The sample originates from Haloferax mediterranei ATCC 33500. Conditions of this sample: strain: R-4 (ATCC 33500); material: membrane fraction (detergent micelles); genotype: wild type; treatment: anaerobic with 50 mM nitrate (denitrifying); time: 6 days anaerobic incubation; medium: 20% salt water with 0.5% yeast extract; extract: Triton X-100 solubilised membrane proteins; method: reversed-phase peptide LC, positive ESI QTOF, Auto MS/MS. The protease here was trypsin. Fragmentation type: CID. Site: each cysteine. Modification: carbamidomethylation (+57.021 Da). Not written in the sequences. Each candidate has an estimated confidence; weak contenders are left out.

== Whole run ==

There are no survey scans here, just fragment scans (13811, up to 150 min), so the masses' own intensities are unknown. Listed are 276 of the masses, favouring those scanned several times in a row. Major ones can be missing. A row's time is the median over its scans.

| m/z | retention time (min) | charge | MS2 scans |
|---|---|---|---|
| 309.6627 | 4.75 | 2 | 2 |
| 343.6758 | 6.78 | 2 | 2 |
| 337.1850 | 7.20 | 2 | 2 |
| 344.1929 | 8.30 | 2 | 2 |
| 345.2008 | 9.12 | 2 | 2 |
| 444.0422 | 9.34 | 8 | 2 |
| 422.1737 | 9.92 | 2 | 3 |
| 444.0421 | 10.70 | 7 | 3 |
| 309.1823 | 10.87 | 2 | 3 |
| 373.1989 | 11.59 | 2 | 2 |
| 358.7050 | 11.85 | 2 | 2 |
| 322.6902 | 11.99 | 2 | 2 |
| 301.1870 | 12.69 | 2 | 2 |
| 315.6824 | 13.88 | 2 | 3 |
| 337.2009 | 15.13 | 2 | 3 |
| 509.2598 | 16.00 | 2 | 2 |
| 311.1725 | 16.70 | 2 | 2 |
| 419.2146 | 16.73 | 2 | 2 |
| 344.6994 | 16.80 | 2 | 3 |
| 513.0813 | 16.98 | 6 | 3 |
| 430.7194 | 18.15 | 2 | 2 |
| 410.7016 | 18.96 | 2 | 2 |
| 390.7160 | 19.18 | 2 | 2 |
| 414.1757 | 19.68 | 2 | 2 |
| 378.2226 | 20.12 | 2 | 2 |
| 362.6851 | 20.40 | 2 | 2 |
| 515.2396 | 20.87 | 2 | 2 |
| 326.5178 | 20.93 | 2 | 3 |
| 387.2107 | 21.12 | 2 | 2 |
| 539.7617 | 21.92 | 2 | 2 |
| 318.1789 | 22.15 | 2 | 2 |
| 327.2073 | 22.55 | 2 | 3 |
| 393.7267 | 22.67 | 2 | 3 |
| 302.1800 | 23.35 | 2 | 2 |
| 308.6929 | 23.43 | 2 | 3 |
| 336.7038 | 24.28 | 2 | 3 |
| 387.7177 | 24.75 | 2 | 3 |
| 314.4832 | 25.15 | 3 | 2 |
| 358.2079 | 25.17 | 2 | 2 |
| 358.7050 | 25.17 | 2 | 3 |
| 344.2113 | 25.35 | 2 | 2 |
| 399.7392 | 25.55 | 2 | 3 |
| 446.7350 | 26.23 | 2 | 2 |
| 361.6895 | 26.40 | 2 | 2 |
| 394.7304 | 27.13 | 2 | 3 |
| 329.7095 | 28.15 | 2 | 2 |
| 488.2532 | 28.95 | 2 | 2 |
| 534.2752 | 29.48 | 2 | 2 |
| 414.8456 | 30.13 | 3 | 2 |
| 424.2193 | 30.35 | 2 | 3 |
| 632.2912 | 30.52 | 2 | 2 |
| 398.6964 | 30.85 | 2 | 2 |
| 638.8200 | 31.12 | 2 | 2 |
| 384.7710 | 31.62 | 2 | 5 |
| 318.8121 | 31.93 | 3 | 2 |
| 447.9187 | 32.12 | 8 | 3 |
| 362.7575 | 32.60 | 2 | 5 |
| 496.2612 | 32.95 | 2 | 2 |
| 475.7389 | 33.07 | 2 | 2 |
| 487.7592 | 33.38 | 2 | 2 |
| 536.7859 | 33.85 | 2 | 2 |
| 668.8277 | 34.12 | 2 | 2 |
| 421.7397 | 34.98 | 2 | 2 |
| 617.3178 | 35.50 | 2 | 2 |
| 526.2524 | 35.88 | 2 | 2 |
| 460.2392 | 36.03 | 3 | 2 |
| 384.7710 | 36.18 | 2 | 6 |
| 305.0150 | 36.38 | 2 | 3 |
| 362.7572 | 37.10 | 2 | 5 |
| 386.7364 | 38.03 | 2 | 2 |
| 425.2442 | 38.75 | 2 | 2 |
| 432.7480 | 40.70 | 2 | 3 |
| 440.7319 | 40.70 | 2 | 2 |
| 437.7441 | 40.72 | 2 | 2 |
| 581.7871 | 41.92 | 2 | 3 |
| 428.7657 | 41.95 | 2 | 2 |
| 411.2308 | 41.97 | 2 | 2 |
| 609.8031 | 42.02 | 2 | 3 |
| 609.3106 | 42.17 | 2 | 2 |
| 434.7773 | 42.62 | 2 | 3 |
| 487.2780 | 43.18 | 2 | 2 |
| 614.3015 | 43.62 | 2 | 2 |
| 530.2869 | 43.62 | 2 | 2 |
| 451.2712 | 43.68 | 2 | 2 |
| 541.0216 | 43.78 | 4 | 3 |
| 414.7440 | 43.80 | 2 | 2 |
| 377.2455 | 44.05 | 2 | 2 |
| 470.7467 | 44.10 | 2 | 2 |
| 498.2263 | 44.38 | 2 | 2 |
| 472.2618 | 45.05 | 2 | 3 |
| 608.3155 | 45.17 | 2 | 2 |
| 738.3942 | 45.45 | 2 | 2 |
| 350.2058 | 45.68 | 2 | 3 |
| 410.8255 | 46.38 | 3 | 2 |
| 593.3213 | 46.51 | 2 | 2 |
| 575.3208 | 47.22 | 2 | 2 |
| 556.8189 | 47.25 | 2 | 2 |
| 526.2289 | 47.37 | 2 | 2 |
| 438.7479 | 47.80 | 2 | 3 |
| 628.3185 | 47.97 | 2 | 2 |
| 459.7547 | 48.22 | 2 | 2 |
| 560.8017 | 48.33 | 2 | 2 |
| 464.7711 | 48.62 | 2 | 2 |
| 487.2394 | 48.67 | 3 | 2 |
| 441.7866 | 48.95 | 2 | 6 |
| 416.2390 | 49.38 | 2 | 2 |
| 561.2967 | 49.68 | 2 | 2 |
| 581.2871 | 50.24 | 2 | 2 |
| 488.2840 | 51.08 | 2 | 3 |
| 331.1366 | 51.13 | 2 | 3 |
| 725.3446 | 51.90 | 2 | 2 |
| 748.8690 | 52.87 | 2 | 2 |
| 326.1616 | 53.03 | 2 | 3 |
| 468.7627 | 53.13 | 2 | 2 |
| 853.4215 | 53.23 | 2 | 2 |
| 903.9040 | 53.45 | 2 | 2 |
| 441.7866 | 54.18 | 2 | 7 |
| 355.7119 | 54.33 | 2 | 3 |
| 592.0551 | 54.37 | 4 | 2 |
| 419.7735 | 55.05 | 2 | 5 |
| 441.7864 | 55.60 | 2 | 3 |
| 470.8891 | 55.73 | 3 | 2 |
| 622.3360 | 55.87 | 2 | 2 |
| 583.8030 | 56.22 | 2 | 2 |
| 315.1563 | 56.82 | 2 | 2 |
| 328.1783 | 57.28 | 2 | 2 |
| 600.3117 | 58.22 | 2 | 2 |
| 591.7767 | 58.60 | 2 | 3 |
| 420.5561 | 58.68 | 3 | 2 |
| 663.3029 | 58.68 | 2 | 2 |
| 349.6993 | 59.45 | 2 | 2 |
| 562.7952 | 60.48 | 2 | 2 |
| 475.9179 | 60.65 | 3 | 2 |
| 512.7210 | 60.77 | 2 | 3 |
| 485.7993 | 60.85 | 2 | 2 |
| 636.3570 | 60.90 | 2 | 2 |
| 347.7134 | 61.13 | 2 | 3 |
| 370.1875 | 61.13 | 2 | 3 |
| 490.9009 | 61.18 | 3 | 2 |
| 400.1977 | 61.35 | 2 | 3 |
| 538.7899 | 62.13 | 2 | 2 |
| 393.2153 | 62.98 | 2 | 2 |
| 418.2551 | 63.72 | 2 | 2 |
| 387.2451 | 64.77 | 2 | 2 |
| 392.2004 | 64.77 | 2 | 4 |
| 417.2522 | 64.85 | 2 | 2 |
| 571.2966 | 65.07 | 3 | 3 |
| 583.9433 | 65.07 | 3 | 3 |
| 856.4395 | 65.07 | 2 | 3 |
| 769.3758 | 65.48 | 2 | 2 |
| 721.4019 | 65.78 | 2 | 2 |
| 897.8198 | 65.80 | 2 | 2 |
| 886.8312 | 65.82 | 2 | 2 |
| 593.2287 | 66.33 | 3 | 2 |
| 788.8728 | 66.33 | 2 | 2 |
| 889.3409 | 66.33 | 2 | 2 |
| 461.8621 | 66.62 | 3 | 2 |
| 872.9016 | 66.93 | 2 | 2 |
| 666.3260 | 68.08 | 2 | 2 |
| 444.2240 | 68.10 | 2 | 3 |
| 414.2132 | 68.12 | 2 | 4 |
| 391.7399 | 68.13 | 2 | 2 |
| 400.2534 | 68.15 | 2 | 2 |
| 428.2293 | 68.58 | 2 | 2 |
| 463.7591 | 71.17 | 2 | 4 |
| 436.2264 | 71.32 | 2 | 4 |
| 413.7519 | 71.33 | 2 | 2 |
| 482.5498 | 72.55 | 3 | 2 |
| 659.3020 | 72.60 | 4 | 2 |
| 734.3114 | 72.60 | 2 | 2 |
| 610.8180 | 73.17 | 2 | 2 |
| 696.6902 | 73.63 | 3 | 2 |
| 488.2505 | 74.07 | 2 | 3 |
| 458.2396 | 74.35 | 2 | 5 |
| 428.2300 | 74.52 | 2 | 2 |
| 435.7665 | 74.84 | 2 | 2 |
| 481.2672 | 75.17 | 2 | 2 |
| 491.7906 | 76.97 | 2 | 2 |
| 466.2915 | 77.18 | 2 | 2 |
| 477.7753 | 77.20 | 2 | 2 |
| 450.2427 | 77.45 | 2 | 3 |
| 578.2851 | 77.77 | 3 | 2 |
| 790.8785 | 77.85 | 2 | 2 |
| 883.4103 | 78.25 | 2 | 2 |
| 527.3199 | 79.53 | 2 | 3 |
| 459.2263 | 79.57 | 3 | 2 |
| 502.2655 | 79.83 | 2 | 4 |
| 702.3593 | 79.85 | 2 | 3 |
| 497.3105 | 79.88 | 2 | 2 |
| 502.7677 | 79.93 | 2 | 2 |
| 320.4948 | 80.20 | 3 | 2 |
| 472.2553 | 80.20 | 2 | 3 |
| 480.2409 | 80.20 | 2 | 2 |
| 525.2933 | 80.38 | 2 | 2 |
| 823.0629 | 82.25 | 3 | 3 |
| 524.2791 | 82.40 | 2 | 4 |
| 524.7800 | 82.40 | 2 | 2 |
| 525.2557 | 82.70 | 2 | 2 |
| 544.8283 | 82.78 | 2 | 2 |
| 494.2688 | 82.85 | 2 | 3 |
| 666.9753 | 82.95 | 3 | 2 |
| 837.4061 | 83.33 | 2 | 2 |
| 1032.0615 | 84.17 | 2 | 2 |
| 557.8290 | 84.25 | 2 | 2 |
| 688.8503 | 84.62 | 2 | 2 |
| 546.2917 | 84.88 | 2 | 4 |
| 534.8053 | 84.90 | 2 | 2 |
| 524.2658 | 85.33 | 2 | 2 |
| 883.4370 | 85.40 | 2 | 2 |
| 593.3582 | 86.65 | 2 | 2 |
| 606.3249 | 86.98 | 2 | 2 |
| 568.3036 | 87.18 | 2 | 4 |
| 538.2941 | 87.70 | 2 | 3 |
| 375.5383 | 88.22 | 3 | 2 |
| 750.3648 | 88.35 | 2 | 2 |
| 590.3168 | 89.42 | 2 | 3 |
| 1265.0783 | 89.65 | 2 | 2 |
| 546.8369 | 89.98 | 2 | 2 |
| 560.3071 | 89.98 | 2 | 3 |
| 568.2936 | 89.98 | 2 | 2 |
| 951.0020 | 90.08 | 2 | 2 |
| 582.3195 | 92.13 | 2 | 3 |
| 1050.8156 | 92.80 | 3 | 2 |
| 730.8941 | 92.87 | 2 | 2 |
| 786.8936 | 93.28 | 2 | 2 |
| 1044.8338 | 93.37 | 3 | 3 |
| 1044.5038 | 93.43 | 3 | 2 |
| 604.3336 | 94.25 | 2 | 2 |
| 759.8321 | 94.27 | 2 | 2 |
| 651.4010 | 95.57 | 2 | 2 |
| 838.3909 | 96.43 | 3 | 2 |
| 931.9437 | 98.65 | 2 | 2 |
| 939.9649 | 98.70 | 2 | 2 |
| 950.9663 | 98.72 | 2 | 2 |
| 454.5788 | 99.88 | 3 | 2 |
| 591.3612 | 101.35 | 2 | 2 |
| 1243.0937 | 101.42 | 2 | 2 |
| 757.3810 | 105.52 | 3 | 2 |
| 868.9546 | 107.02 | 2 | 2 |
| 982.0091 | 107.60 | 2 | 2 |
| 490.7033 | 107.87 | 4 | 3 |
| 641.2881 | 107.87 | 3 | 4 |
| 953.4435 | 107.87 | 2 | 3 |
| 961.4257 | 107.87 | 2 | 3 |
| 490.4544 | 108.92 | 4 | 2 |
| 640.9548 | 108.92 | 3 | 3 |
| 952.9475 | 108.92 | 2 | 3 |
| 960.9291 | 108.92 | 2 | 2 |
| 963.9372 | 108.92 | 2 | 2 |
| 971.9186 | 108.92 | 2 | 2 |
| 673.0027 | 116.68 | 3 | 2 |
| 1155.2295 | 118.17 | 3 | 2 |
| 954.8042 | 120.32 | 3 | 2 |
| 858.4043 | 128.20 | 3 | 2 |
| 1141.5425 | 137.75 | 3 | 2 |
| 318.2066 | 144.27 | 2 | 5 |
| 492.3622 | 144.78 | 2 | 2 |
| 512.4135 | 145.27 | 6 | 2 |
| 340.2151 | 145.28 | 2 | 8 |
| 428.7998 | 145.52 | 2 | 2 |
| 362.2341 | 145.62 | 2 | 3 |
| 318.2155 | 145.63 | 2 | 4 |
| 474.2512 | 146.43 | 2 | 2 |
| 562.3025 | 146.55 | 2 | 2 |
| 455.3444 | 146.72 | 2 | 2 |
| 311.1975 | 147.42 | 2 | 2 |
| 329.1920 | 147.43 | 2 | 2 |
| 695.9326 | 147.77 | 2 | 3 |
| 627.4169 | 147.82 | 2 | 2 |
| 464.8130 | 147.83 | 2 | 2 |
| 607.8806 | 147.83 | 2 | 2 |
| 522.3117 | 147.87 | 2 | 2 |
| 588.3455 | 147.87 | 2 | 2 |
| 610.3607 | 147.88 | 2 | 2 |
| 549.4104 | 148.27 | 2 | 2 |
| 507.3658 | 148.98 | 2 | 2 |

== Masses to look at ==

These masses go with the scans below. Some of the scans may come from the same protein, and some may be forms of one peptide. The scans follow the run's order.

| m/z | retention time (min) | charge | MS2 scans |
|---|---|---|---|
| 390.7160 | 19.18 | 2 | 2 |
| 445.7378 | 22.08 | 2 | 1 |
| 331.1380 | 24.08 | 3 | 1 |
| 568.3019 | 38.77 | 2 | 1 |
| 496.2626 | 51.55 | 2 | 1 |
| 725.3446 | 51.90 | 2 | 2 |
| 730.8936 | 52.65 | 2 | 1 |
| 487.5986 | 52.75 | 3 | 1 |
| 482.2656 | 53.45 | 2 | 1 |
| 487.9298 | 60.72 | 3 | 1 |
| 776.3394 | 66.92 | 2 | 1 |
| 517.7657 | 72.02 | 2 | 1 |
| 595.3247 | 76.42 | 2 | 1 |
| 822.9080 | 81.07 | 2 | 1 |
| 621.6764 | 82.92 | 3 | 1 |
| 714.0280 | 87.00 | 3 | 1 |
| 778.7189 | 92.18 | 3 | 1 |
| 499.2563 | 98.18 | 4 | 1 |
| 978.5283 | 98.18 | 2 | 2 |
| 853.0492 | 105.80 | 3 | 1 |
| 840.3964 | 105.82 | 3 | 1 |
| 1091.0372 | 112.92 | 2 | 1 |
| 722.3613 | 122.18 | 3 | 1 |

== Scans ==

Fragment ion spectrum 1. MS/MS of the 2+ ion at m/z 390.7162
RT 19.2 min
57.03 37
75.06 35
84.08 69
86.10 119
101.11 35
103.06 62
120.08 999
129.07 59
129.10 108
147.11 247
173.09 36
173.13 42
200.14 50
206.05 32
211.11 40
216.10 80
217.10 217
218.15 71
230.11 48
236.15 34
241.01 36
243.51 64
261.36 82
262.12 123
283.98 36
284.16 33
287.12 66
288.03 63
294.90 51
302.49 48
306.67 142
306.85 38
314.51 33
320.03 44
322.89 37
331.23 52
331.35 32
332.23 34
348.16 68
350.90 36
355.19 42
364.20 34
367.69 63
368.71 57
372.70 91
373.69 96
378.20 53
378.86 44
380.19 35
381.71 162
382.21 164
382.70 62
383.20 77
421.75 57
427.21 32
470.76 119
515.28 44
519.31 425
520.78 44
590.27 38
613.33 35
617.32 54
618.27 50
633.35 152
Sequences that fit:
1. FNSTIAK (prob. 0.98)
Identified fragments: Imm-L/I = 86.10 | Imm-K = 101.11 | Imm-F = 120.08 | y1 = 147.11 | y2 = 218.15 | b2 = 262.12 | y3 = 331.23 | parent-H2O++ = 381.71 | parent-NH3++ = 382.21 | y5 = 519.31 | y6 = 633.35

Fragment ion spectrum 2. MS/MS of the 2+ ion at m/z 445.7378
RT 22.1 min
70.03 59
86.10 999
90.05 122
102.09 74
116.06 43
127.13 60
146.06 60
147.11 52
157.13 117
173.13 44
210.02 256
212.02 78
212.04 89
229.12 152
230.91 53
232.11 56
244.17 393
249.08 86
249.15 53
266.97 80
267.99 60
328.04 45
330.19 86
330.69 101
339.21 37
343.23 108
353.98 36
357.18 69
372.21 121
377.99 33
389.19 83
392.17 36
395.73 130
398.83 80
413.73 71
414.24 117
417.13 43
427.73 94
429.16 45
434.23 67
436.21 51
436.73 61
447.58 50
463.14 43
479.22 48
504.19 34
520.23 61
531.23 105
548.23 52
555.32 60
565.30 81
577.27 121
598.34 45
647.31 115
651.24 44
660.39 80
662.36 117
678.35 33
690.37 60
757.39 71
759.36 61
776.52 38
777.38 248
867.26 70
Sequences that fit:
1. LDM[+15.9949]TAVPK (prob. 0.90)
Identified fragments: Imm-L/I = 86.10 | y1 = 147.11 | b2 = 229.12 | y2 = 244.17 | y3 = 343.23 | y7++ = 389.19 | parent-H2O++ = 436.73 | b5 = 548.23 | b6 = 647.31 | y6 = 662.36 | y7-H2O = 759.36 | y7 = 777.38

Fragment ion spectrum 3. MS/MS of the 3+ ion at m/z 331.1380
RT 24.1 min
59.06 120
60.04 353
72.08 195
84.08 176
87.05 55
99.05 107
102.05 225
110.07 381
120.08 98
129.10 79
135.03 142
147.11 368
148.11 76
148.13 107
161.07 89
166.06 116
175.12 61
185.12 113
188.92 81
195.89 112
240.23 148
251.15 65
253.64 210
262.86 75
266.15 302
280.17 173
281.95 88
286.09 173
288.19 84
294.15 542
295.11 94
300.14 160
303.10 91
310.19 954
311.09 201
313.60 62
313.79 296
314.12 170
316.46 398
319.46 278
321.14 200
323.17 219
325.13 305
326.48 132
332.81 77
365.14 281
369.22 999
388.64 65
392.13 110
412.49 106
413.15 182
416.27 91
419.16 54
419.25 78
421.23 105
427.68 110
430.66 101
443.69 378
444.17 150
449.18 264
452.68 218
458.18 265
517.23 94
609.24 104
Sequences that fit: no reliable match

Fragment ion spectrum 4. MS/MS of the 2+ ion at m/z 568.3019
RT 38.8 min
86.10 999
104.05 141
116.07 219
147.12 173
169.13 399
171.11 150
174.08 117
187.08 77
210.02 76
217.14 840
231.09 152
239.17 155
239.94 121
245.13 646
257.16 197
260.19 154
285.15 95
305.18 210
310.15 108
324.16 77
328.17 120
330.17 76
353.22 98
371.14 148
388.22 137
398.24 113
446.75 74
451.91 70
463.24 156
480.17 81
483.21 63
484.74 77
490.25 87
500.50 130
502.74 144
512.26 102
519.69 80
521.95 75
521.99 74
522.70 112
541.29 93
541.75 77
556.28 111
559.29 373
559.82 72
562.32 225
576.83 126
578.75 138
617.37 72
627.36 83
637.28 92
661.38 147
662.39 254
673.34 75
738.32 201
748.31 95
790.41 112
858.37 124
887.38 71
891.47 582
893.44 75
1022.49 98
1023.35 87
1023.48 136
Sequences that fit:
1. LMTEVVGTGTK (prob. 0.90)
Identified fragments: Imm-L/I = 86.10 | Imm-M = 104.05 | a2 = 217.14 | b2 = 245.13 | y3 = 305.18 | b3-H2O = 328.17 | TEV internal = 330.17 | y4-H2O = 388.22 | b5-H2O = 556.28 | parent-H2O++ = 559.29 | y6 = 562.32 | y7 = 661.38 | y9 = 891.47

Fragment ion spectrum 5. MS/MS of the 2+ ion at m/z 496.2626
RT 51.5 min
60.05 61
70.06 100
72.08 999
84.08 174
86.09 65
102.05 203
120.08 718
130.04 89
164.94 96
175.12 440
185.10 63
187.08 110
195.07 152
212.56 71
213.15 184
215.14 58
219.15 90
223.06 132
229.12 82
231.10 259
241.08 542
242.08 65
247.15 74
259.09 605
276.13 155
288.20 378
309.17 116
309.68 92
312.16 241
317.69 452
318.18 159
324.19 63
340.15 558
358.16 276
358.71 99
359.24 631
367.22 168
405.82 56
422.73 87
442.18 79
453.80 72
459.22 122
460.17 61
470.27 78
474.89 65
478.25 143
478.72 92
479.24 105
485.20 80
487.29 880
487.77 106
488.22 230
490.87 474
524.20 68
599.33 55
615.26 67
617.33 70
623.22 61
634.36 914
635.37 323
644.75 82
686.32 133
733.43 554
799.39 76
Sequences that fit:
1. EEVFQALR (prob. 0.95)
Identified fragments: Imm-V = 72.08 | a1 = 102.05 | Imm-F = 120.08 | y1 = 175.12 | EV internal = 229.12 | a2 = 231.10 | b2-H2O = 241.08 | b2 = 259.09 | FQ internal = 276.13 | y2 = 288.20 | y5-NH3++ = 309.17 | y5++ = 317.69 | b3-H2O = 340.15 | b3 = 358.16 | y6-NH3++ = 358.71 | y3 = 359.24 | y6++ = 367.22 | y7-H2O++ = 422.73 | y4-NH3 = 470.27 | y5 = 634.36 | b6-H2O = 686.32 | y6 = 733.43 | b7-H2O = 799.39

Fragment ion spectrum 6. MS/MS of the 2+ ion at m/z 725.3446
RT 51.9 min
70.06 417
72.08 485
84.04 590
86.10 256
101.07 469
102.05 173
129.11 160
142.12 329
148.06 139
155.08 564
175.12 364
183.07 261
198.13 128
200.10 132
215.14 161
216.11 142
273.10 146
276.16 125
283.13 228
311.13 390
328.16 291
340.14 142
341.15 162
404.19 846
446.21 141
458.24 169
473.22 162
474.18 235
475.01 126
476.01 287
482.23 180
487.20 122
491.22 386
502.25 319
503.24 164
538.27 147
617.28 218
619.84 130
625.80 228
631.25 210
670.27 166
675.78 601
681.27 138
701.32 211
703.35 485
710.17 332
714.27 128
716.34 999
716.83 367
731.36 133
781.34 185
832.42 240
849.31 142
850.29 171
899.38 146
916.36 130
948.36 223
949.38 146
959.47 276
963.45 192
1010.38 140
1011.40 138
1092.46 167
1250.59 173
Sequences that fit:
1. QAQYQQWLGGDR (prob. 0.99)
Identified fragments: Imm-Q-NH3 = 84.04 | Imm-L/I = 86.10 | a1 = 101.07 | y1 = 175.12 | b2 = 200.10 | b3-NH3 = 311.13 | b3 = 328.16 | y4 = 404.19 | b4 = 491.22 | y10-NH3++ = 617.28 | y10++ = 625.80 | y6 = 703.35 | parent-H2O++ = 716.34 | parent-NH3++ = 716.83 | y8 = 959.47 | y10 = 1250.59

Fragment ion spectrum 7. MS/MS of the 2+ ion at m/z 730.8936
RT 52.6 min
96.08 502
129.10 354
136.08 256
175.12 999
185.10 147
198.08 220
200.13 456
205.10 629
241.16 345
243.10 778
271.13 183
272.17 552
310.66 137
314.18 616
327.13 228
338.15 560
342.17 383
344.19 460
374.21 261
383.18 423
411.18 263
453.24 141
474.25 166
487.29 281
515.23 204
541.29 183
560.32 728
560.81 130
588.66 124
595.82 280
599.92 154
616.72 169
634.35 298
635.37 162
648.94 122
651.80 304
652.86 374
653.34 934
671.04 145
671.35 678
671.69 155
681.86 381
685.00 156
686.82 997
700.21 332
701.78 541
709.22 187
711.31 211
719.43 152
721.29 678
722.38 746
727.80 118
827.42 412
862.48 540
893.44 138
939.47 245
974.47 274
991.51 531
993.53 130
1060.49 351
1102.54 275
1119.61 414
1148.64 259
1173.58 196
Sequences that fit:
1. VGNAKEEVFQALR (prob. 0.99)
Identified fragments: a2 = 129.10 | y1 = 175.12 | b4 = 342.17 | b5-NH3 = 453.24 | y4 = 487.29 | y9++ = 560.32 | y10++ = 595.82 | y11++ = 652.86 | parent-NH3++ = 722.38 | b8 = 827.42 | y7 = 862.48 | y8 = 991.51 | b10 = 1102.54 | y9 = 1119.61 | b11 = 1173.58

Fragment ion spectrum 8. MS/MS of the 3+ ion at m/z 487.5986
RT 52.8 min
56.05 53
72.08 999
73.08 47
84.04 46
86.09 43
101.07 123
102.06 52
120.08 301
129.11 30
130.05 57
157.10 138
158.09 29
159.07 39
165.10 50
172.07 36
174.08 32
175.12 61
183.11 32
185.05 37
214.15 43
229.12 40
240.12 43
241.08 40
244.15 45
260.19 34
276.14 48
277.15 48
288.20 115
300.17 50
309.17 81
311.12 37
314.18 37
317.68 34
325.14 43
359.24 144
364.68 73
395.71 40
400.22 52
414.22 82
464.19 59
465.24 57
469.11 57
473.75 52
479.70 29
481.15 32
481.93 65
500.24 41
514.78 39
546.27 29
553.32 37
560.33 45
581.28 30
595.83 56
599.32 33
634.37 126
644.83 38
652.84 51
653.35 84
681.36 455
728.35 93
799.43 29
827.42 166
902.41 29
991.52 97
Same neutral mass as scan 7, in a different charge state and at about the same time. Shared peaks include scan 7's b8, y1, y8 and y10++.
Sequences that fit:
1. VGNAKEEVFQALR (prob. 0.99)
Identified fragments: Imm-V = 72.08 | Imm-E-H2O = 84.04 | Imm-L/I = 86.09 | Imm-Q = 101.07 | Imm-F = 120.08 | b2 = 157.10 | y1-NH3 = 158.09 | GN internal = 172.07 | y1 = 175.12 | EV internal = 229.12 | y4++ = 244.15 | FQ internal = 276.14 | y2 = 288.20 | y5-NH3++ = 309.17 | NAK internal = 314.18 | y5++ = 317.68 | y3 = 359.24 | b7++ = 364.68 | b8++ = 414.22 | parent-NH3+++ = 481.93 | y10++ = 595.83 | b6 = 599.32 | y5 = 634.37 | y11++ = 652.84 | y12++ = 681.36 | b7 = 728.35 | b8 = 827.42 | y8 = 991.52

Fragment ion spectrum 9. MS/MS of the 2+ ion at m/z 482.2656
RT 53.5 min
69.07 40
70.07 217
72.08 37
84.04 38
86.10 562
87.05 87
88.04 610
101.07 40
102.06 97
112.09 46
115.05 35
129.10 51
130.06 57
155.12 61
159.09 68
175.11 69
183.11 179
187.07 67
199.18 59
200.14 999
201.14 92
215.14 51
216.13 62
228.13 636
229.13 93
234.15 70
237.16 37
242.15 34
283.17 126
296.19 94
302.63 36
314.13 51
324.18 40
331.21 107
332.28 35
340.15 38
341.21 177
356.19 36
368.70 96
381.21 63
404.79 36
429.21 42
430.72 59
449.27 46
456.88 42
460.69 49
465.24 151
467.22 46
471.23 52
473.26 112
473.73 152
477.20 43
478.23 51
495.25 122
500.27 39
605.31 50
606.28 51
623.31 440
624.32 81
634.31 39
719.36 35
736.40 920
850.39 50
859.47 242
Sequences that fit:
1. NLLQNFSK (prob. 0.99)
Identified fragments: Imm-Q-NH3 = 84.04 | Imm-L/I = 86.10 | a2 = 200.14 | y2-H2O = 216.13 | b2 = 228.13 | y2 = 234.15 | b3 = 341.21 | LQN internal = 356.19 | y6++ = 368.70 | y3 = 381.21 | parent-H2O++ = 473.26 | y4-NH3 = 478.23 | y4 = 495.25 | y5-H2O = 605.31 | y5-NH3 = 606.28 | y5 = 623.31 | y6-NH3 = 719.36 | y6 = 736.40

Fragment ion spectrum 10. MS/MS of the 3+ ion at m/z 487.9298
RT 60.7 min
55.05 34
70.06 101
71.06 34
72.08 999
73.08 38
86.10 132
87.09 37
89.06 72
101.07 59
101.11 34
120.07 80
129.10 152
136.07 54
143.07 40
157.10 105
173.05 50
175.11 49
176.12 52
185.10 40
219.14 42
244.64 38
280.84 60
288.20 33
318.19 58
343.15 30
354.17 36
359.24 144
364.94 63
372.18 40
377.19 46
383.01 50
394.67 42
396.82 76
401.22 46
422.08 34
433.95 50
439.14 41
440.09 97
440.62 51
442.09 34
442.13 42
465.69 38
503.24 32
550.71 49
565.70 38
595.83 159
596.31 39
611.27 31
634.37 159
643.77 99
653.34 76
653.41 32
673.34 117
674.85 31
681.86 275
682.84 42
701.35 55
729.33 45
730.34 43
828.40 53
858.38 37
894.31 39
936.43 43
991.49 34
Relative to scan 8, the neutral mass is about 0.99 Da heavier. Shared peaks include that scan's b2, y2, y3, y5 and y10++. Moved by the same mass, divided by the ion's charge: that scan's b7 to 729.33, b8 to 828.40, y11++ to 653.34, y12++ to 681.86.
Sequences that fit:
1. VGN[+0.9840]AKEEVFQALR (prob. 0.90)
Identified fragments: Imm-V = 72.08 | Imm-L/I = 86.10 | Imm-Q = 101.07 | a2 = 129.10 | b2 = 157.10 | y2 = 288.20 | y3 = 359.24 | GN[+0.9840]AK internal = 372.18 | y10++ = 595.83 | y5 = 634.37 | y11++ = 653.34 | y12-NH3++ = 673.34 | y12++ = 681.86 | b7 = 729.33 | b8 = 828.40

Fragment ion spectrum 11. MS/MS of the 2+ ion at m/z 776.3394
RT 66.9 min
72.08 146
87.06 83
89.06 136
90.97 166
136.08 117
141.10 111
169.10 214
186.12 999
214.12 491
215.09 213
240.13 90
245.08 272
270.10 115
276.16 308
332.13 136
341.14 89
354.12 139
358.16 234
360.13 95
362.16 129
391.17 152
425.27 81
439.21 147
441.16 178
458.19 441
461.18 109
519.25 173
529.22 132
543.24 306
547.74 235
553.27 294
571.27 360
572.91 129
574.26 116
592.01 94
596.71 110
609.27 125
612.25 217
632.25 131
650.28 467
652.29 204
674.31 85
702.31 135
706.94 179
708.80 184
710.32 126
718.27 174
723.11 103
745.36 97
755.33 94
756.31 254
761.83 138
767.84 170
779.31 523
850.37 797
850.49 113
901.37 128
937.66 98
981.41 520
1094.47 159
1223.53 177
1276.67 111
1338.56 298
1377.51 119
Sequences that fit:
1. NVDELMAEMQDTR (prob. 0.99)
Identified fragments: Imm-V = 72.08 | a1 = 87.06 | a2 = 186.12 | b2 = 214.12 | DE internal = 245.08 | y2 = 276.16 | MAE internal = 332.13 | DEL internal = 358.16 | b4-NH3 = 441.16 | b4 = 458.19 | y4 = 519.25 | y9++ = 547.74 | b5-H2O = 553.27 | b5 = 571.27 | y5 = 650.28 | a6 = 674.31 | b6 = 702.31 | y12-H2O++ = 710.32 | b7-H2O = 755.33 | b7-NH3 = 756.31 | parent-NH3++ = 767.84 | y7 = 850.37 | y8 = 981.41 | y10 = 1223.53 | y11 = 1338.56

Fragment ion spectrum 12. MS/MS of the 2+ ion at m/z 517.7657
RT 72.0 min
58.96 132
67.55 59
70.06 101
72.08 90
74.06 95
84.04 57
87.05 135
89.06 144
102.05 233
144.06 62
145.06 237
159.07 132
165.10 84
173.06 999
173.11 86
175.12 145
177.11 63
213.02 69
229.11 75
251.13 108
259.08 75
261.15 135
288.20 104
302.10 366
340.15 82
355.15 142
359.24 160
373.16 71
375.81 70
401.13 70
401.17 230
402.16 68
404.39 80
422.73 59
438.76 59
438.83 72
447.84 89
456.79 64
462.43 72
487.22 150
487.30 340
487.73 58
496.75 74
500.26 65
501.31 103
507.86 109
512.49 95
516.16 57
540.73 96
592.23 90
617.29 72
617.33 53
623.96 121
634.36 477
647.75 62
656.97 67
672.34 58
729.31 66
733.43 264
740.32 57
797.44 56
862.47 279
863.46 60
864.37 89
Against scan 5, this peptide measures about 43.01 Da heavier. Recurring here: scan 5's y1, y2, y3, y5 and y6. Shifted by that mass: scan 5's b2 to 302.10, b3 to 401.17.
Sequences that fit:
1. [+43.0058]-EEVFQALR (prob. 0.90)
Identified fragments: Imm-V = 72.08 | Imm-E-H2O = 84.04 | Imm-E = 102.05 | a1 = 145.06 | b1 = 173.06 | y1 = 175.12 | y2 = 288.20 | b2 = 302.10 | y3 = 359.24 | a3 = 373.16 | b3 = 401.17 | y7-H2O++ = 422.73 | y4 = 487.30 | y5-NH3 = 617.33 | y5 = 634.36 | y6 = 733.43 | y7 = 862.47

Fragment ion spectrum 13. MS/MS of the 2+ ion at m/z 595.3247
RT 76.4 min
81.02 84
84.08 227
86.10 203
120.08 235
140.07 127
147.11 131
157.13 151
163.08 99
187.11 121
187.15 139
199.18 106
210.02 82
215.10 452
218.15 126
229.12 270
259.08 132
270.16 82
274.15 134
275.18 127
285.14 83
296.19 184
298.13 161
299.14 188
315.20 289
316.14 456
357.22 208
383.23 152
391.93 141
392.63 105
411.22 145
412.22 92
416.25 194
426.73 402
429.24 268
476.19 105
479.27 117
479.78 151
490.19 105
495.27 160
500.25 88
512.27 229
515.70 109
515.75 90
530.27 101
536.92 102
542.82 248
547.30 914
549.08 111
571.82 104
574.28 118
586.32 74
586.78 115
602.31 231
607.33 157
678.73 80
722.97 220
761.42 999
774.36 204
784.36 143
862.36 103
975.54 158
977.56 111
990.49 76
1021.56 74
Sequences that fit:
1. DVTITIPAGFR (prob. 0.30)
2. anything else (prob. 0.70)
Identified fragments: Imm-L/I = 86.10 | Imm-F = 120.08 | a2 = 187.11 | b2 = 215.10 | y5++ = 274.15 | b3-H2O = 298.13 | b3 = 316.14 | b4-H2O = 411.22 | b4 = 429.24 | y9-H2O++ = 479.27 | y9-NH3++ = 479.78 | b5-H2O = 512.27 | b5 = 530.27 | y5 = 547.30 | parent-H2O++ = 586.32 | y7 = 761.42 | y9 = 975.54

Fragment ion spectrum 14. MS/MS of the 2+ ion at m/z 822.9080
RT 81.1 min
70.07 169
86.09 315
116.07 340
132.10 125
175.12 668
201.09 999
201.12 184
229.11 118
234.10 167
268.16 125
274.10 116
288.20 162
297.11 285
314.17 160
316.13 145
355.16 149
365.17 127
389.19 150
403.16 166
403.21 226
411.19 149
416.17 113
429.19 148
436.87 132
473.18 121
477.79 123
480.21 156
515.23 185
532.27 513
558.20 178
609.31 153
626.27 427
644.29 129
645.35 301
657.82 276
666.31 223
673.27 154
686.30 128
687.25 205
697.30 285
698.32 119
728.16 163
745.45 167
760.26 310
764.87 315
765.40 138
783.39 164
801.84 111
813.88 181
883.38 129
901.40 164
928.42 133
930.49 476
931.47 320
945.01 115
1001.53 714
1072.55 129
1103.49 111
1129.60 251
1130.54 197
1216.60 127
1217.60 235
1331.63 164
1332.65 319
Sequences that fit:
1. EAIDSGAAADVLEDLR (prob. 0.99)
Identified fragments: Imm-L/I = 86.09 | y1 = 175.12 | b2 = 201.09 | y2 = 288.20 | b3 = 314.17 | b4-H2O = 411.19 | b4 = 429.19 | y4-NH3 = 515.23 | y4 = 532.27 | b7-H2O = 626.27 | b7 = 644.29 | y5 = 645.35 | y13-NH3++ = 657.82 | y13++ = 666.31 | b8-H2O = 697.30 | parent-H2O++ = 813.88 | b10-H2O = 883.38 | b10 = 901.40 | y8 = 930.49 | y9 = 1001.53 | y10 = 1072.55 | y11 = 1129.60 | y12 = 1216.60 | y13 = 1331.63

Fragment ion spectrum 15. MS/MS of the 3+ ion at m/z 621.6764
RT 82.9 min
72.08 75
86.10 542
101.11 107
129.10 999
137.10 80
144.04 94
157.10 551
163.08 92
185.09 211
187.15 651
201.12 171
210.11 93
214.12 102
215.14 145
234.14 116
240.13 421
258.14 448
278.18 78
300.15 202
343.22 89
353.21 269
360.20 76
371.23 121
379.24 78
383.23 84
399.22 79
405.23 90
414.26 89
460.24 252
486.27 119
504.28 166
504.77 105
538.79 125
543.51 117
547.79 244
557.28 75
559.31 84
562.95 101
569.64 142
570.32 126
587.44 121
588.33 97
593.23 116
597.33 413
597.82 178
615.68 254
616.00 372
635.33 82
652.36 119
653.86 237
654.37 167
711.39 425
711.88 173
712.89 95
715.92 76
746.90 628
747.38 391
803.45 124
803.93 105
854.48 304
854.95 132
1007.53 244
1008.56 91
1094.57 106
Sequences that fit:
1. GVTIADIVSPTLHVPESK (prob. 0.99)
Identified fragments: Imm-V = 72.08 | Imm-L/I = 86.10 | Imm-K = 101.11 | a2 = 129.10 | b2 = 157.10 | VT internal = 201.12 | TI internal = 215.14 | y2 = 234.14 | b3-H2O = 240.13 | b3 = 258.14 | IAD internal = 300.15 | b4-H2O = 353.21 | b4 = 371.23 | ADIV internal = 399.22 | y7++ = 405.23 | y4 = 460.24 | y9++ = 504.28 | y10-H2O++ = 538.79 | y10++ = 547.79 | y5 = 559.31 | y11-H2O++ = 588.33 | y11++ = 597.33 | parent-H2O+++ = 615.68 | parent-NH3+++ = 616.00 | b7-H2O = 652.36 | y12++ = 653.86 | y13++ = 711.39 | y14++ = 746.90 | y15++ = 803.45 | y9 = 1007.53 | y10 = 1094.57

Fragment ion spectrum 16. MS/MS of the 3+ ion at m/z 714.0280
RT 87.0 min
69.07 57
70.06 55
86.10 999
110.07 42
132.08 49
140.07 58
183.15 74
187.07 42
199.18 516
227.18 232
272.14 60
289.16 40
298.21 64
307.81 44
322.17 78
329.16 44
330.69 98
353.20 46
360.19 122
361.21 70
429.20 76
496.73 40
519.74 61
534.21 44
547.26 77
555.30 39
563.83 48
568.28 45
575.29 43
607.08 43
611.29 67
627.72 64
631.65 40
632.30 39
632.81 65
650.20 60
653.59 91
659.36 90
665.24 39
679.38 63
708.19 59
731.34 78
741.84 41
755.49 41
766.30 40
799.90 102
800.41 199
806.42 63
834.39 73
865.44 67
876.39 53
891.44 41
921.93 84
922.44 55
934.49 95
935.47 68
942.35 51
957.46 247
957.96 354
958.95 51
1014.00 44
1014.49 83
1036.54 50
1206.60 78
Sequences that fit:
1. ILADEPDHTTLGAFWLANR (prob. 0.99)
Identified fragments: Imm-P = 70.06 | Imm-L/I = 86.10 | Imm-H = 110.07 | a2 = 199.18 | b2 = 227.18 | y2-NH3 = 272.14 | b3 = 298.21 | LADE internal = 429.20 | b9++ = 496.73 | b10++ = 547.26 | y5 = 659.36 | y14++ = 799.90 | y6 = 806.42 | y16++ = 921.93 | y8 = 934.49 | y17++ = 957.46 | y17++ M+1 = 957.96 | y18++ = 1014.00 | y18++ M+1 = 1014.49 | b11 = 1206.60

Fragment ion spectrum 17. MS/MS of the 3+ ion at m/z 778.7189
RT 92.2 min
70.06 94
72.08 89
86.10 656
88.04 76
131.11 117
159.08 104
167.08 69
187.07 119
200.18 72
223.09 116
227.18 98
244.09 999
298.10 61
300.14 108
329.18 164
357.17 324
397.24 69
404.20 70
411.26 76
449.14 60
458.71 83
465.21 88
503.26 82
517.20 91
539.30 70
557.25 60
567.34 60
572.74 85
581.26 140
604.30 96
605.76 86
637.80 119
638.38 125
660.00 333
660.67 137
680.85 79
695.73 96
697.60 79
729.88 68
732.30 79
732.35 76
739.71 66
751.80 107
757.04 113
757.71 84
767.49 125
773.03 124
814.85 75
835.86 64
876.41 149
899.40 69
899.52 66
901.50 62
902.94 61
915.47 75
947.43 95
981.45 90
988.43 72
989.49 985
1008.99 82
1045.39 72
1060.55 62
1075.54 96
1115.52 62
Sequences that fit:
1. DAGLPENITVEIIAGSQVTDNR with a sodium ion in place of a proton (+21.982 Da); the site is not settled (prob. 0.40)
2. anything else (prob. 0.60)
Identified fragments: Imm-P = 70.06 | Imm-V = 72.08 | Imm-L/I = 86.10 | a2 = 159.08 | b2 = 187.07 | b3 = 244.09 | b4 = 357.17 | y5 = 604.30 | y6 = 732.35 | y8 = 876.41 | y9 = 947.43 | y18++ = 989.49 | y10 = 1060.55

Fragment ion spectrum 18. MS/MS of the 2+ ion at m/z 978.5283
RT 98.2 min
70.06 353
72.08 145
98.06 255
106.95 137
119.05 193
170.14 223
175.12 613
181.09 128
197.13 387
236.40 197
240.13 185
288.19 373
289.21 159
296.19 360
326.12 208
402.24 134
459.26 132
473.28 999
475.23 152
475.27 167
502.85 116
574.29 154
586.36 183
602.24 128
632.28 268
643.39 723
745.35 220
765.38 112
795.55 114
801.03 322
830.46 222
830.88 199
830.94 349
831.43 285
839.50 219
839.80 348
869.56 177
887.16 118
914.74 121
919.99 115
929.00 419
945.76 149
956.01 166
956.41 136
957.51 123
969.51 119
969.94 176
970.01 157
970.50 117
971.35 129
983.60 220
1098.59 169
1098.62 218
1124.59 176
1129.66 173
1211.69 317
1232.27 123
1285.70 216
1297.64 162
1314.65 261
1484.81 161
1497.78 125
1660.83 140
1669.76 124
Sequences that fit:
1. VPVYDGNLDNIIGIANIR (prob. 0.99)
Identified fragments: Imm-V = 72.08 | y1 = 175.12 | b2 = 197.13 | y3 = 402.24 | b4 = 459.26 | y4 = 473.28 | b5 = 574.29 | y5 = 586.36 | y6 = 643.39 | b7 = 745.35 | y15++ = 830.94 | y8 = 869.56 | y17-H2O++ = 919.99 | y17++ = 929.00 | parent-NH3++ = 970.01 | y9 = 983.60 | y10 = 1098.62 | y11 = 1211.69 | y14 = 1497.78

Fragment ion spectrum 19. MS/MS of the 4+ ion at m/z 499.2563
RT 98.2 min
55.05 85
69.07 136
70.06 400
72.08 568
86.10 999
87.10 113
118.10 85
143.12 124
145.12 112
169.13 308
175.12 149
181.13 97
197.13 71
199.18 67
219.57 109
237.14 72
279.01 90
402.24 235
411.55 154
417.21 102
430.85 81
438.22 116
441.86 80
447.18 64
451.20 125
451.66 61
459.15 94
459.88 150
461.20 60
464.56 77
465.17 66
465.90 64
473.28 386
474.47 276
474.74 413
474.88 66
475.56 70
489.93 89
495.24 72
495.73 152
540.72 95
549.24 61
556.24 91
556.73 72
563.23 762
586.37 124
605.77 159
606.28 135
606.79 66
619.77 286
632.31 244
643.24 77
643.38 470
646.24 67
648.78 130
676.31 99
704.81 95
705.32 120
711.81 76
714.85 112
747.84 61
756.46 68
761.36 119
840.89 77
Sequences that fit:
1. VPVYDGNLDNIIGIANIR with a potassium ion in place of a proton (+37.956 Da); the site is not settled (prob. 0.40)
2. anything else (prob. 0.60)
Identified fragments: Imm-P = 70.06 | Imm-V = 72.08 | Imm-L/I = 86.10 | a2 = 169.13 | y1 = 175.12 | b2 = 197.13 | y4++ = 237.14 | y3 = 402.24 | y4 = 473.28 | y5 = 586.37 | y6 = 643.38 | y7 = 756.46

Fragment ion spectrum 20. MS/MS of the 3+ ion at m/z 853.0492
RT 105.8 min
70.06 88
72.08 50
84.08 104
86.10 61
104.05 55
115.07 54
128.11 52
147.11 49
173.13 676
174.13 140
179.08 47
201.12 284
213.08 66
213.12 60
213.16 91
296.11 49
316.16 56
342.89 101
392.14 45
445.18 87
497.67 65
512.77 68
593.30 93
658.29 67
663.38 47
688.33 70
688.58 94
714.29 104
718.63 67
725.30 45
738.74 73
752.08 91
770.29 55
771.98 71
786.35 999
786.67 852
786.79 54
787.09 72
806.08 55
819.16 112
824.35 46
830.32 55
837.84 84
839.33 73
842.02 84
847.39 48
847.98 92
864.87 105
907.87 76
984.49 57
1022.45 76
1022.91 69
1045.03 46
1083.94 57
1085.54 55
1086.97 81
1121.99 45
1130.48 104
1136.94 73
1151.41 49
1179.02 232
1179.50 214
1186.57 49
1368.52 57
Sequences that fit:
1. SLPSEMVSTIEDEYFQASVSTAK with a potassium ion in place of a proton (+37.956 Da) (unlocalised) (prob. 0.30)
2. anything else (prob. 0.70)
Identified fragments: Imm-P = 70.06 | Imm-V = 72.08 | Imm-L/I = 86.10 | Imm-M = 104.05 | a2 = 173.13 | b2 = 201.12 | y21+++ = 786.35 | y18++ = 1022.45 | y19++ = 1086.97 | y20++ = 1130.48 | y21++ = 1179.02

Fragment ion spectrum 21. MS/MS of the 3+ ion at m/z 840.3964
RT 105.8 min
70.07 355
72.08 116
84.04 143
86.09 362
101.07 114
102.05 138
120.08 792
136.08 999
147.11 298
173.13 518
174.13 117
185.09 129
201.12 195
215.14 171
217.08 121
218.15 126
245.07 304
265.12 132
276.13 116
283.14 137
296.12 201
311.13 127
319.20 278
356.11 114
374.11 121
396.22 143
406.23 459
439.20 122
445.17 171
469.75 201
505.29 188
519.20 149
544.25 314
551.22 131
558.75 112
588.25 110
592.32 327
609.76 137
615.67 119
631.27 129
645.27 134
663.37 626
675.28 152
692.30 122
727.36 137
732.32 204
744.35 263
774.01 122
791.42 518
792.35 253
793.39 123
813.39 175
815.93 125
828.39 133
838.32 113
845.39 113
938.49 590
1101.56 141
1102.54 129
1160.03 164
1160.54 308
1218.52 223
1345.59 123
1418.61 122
Sequences that fit:
1. SLPSEMVSTIEDEYFQASVSTAK (prob. 0.99)
Identified fragments: Imm-P = 70.07 | Imm-V = 72.08 | Imm-E-H2O = 84.04 | Imm-L/I = 86.09 | Imm-Q = 101.07 | Imm-E = 102.05 | Imm-F = 120.08 | Imm-Y = 136.08 | y1 = 147.11 | a2 = 173.13 | PS internal = 185.09 | b2 = 201.12 | TI internal = 215.14 | y2 = 218.15 | ED internal = 245.07 | y3 = 319.20 | y8++ = 396.22 | y4 = 406.23 | YFQ internal = 439.20 | PSEM internal = 445.17 | y9++ = 469.75 | y5 = 505.29 | y6 = 592.32 | PSEMVS internal = 631.27 | y7 = 663.37 | b7 = 744.35 | y8 = 791.42 | b8-H2O = 813.39 | y9 = 938.49 | y10 = 1101.56 | y21++ = 1160.03 | y21++ M+1 = 1160.54 | b13 = 1418.61

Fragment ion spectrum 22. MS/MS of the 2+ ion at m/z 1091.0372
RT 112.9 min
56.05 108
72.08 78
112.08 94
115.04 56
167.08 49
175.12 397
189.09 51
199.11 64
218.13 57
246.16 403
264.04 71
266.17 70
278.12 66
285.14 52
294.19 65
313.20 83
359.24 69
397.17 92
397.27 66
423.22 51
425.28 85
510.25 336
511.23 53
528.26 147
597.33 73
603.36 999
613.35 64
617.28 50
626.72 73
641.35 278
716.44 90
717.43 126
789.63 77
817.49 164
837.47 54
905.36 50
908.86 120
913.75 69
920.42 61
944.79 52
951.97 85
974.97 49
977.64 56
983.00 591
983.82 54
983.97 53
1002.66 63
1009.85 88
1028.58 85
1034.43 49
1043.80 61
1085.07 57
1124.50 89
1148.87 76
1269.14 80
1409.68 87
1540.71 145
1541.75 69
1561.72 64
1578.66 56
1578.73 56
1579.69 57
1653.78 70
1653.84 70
Sequences that fit:
1. SEPTLLMM[+15.9949]DSGWTIPFIAR (prob. 0.98)
Identified fragments: y1 = 175.12 | a2 = 189.09 | PT internal = 199.11 | y2 = 246.16 | y3 = 359.24 | b4-H2O = 397.17 | b5-H2O = 510.25 | b5 = 528.26 | y5 = 603.36 | a6 = 613.35 | b6 = 641.35 | y6 = 716.44 | y7 = 817.49 | y17++ = 983.00 | b9 = 1034.43 | y12 = 1409.68 | y13 = 1540.71 | b14 = 1578.73 | y14 = 1653.84

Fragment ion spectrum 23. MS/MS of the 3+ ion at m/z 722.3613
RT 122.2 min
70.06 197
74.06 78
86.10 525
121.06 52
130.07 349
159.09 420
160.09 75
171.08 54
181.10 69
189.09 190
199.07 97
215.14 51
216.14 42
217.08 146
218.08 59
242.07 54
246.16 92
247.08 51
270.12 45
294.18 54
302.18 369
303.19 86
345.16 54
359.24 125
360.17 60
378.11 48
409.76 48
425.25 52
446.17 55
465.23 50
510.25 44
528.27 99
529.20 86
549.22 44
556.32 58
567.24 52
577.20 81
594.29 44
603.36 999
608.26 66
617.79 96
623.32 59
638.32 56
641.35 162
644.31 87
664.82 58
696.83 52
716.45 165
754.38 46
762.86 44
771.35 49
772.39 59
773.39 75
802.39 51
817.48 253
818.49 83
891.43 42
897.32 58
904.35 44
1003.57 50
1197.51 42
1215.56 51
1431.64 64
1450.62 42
Against scan 22, this peptide measures about 16.00 Da lighter. The peaks in common include that scan's b5, b6, y2, y3, y5, y6 and y7.
Sequences that fit:
1. SEPTLLMMDSGWTIPFIAR (prob. 0.99)
Identified fragments: Imm-P = 70.06 | Imm-T = 74.06 | Imm-L/I = 86.10 | Imm-W = 159.09 | a2 = 189.09 | b2-H2O = 199.07 | b2 = 217.08 | y2 = 246.16 | y5++ = 302.18 | y3 = 359.24 | DSGW internal = 446.17 | b5-H2O = 510.25 | b5 = 528.27 | PTLLM internal = 556.32 | y5 = 603.36 | y11-NH3++ = 623.32 | b6 = 641.35 | y6 = 716.45 | b7-H2O = 754.38 | y13++ = 762.86 | b7 = 772.39 | y7 = 817.48 | y8 = 1003.57 | b13-H2O = 1431.64

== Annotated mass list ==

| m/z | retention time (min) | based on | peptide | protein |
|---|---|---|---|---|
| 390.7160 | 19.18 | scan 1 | FNSTIAK | CBS domain-containing protein (I3R186) |
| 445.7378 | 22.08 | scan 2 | LDM[+15.9949]TAVPK | CBS domain-containing protein (I3R186) |
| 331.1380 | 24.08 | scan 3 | unknown | - |
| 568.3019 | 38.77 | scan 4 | LMTEVVGTGTK | trpD |
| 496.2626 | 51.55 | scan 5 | EEVFQALR | rbsB-2 |
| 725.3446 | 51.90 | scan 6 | QAQYQQWLGGDR | rbsB-2 |
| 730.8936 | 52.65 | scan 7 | VGNAKEEVFQALR | rbsB-2 |
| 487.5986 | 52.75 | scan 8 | VGNAKEEVFQALR | rbsB-2 |
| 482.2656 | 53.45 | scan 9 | NLLQNFSK | rbsB-2 |
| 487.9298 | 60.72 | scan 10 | VGN[+0.9840]AKEEVFQALR | rbsB-2 |
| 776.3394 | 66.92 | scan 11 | NVDELMAEMQDTR | CBS domain-containing protein (I3R186) |
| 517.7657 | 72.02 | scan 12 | [+43.0058]-EEVFQALR | rbsB-2 |
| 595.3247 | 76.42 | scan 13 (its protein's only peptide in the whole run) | DVTITIPAGFR (only a guess) | dnaJ, if the peptide is right (rests on one peptide) |
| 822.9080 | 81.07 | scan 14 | EAIDSGAAADVLEDLR | trpD |
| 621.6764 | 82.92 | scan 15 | GVTIADIVSPTLHVPESK | CBS domain-containing protein (I3R186) |
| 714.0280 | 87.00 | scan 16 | ILADEPDHTTLGAFWLANR | trpD |
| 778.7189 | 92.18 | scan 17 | DAGLPENITVEIIAGSQVTDNR and a sodium ion in place of a proton (+21.982 Da), position not fixed by the fragments (only a guess) | rbsB-2, if the peptide is right |
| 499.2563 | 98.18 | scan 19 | VPVYDGNLDNIIGIANIR with a potassium ion in place of a proton (+37.956 Da); the site is not settled (only a guess) | CBS domain-containing protein (I3R186), if the peptide is right |
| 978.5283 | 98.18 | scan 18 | VPVYDGNLDNIIGIANIR | CBS domain-containing protein (I3R186) |
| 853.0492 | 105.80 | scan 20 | SLPSEMVSTIEDEYFQASVSTAK and a potassium ion in place of a proton (+37.956 Da), position not fixed by the fragments (only a guess) | rbsB-2, if the peptide is right |
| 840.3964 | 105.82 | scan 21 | SLPSEMVSTIEDEYFQASVSTAK | rbsB-2 |
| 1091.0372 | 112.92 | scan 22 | SEPTLLMM[+15.9949]DSGWTIPFIAR | rbsB-2 |
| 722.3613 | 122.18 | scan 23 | SEPTLLMMDSGWTIPFIAR | rbsB-2 |

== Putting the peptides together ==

- Scans 1, 2, 11, 15 and 18: 5 peptides of CBS domain-containing protein (HFX_0255, I3R186). These scans cover residues 226-232, 239-246, 265-282 and 294-324 of its 465 residues. Scan 19 may belong here too.
- Scans 4, 14 and 16: 3 peptides of Anthranilate phosphoribosyltransferase (trpD, I3R6V5). These scans cover residues 16-26, 43-61 and 338-353 of its 355 residues.
- Scans 5, 6, 7, 8, 9, 10, 12, 21, 22 and 23: 6 peptides of Extracellular solute-binding protein (rbsB-2, I3R826). These scans cover residues 74-86 and 109-170 of its 511 residues. Scans 17 and 20 may belong here too.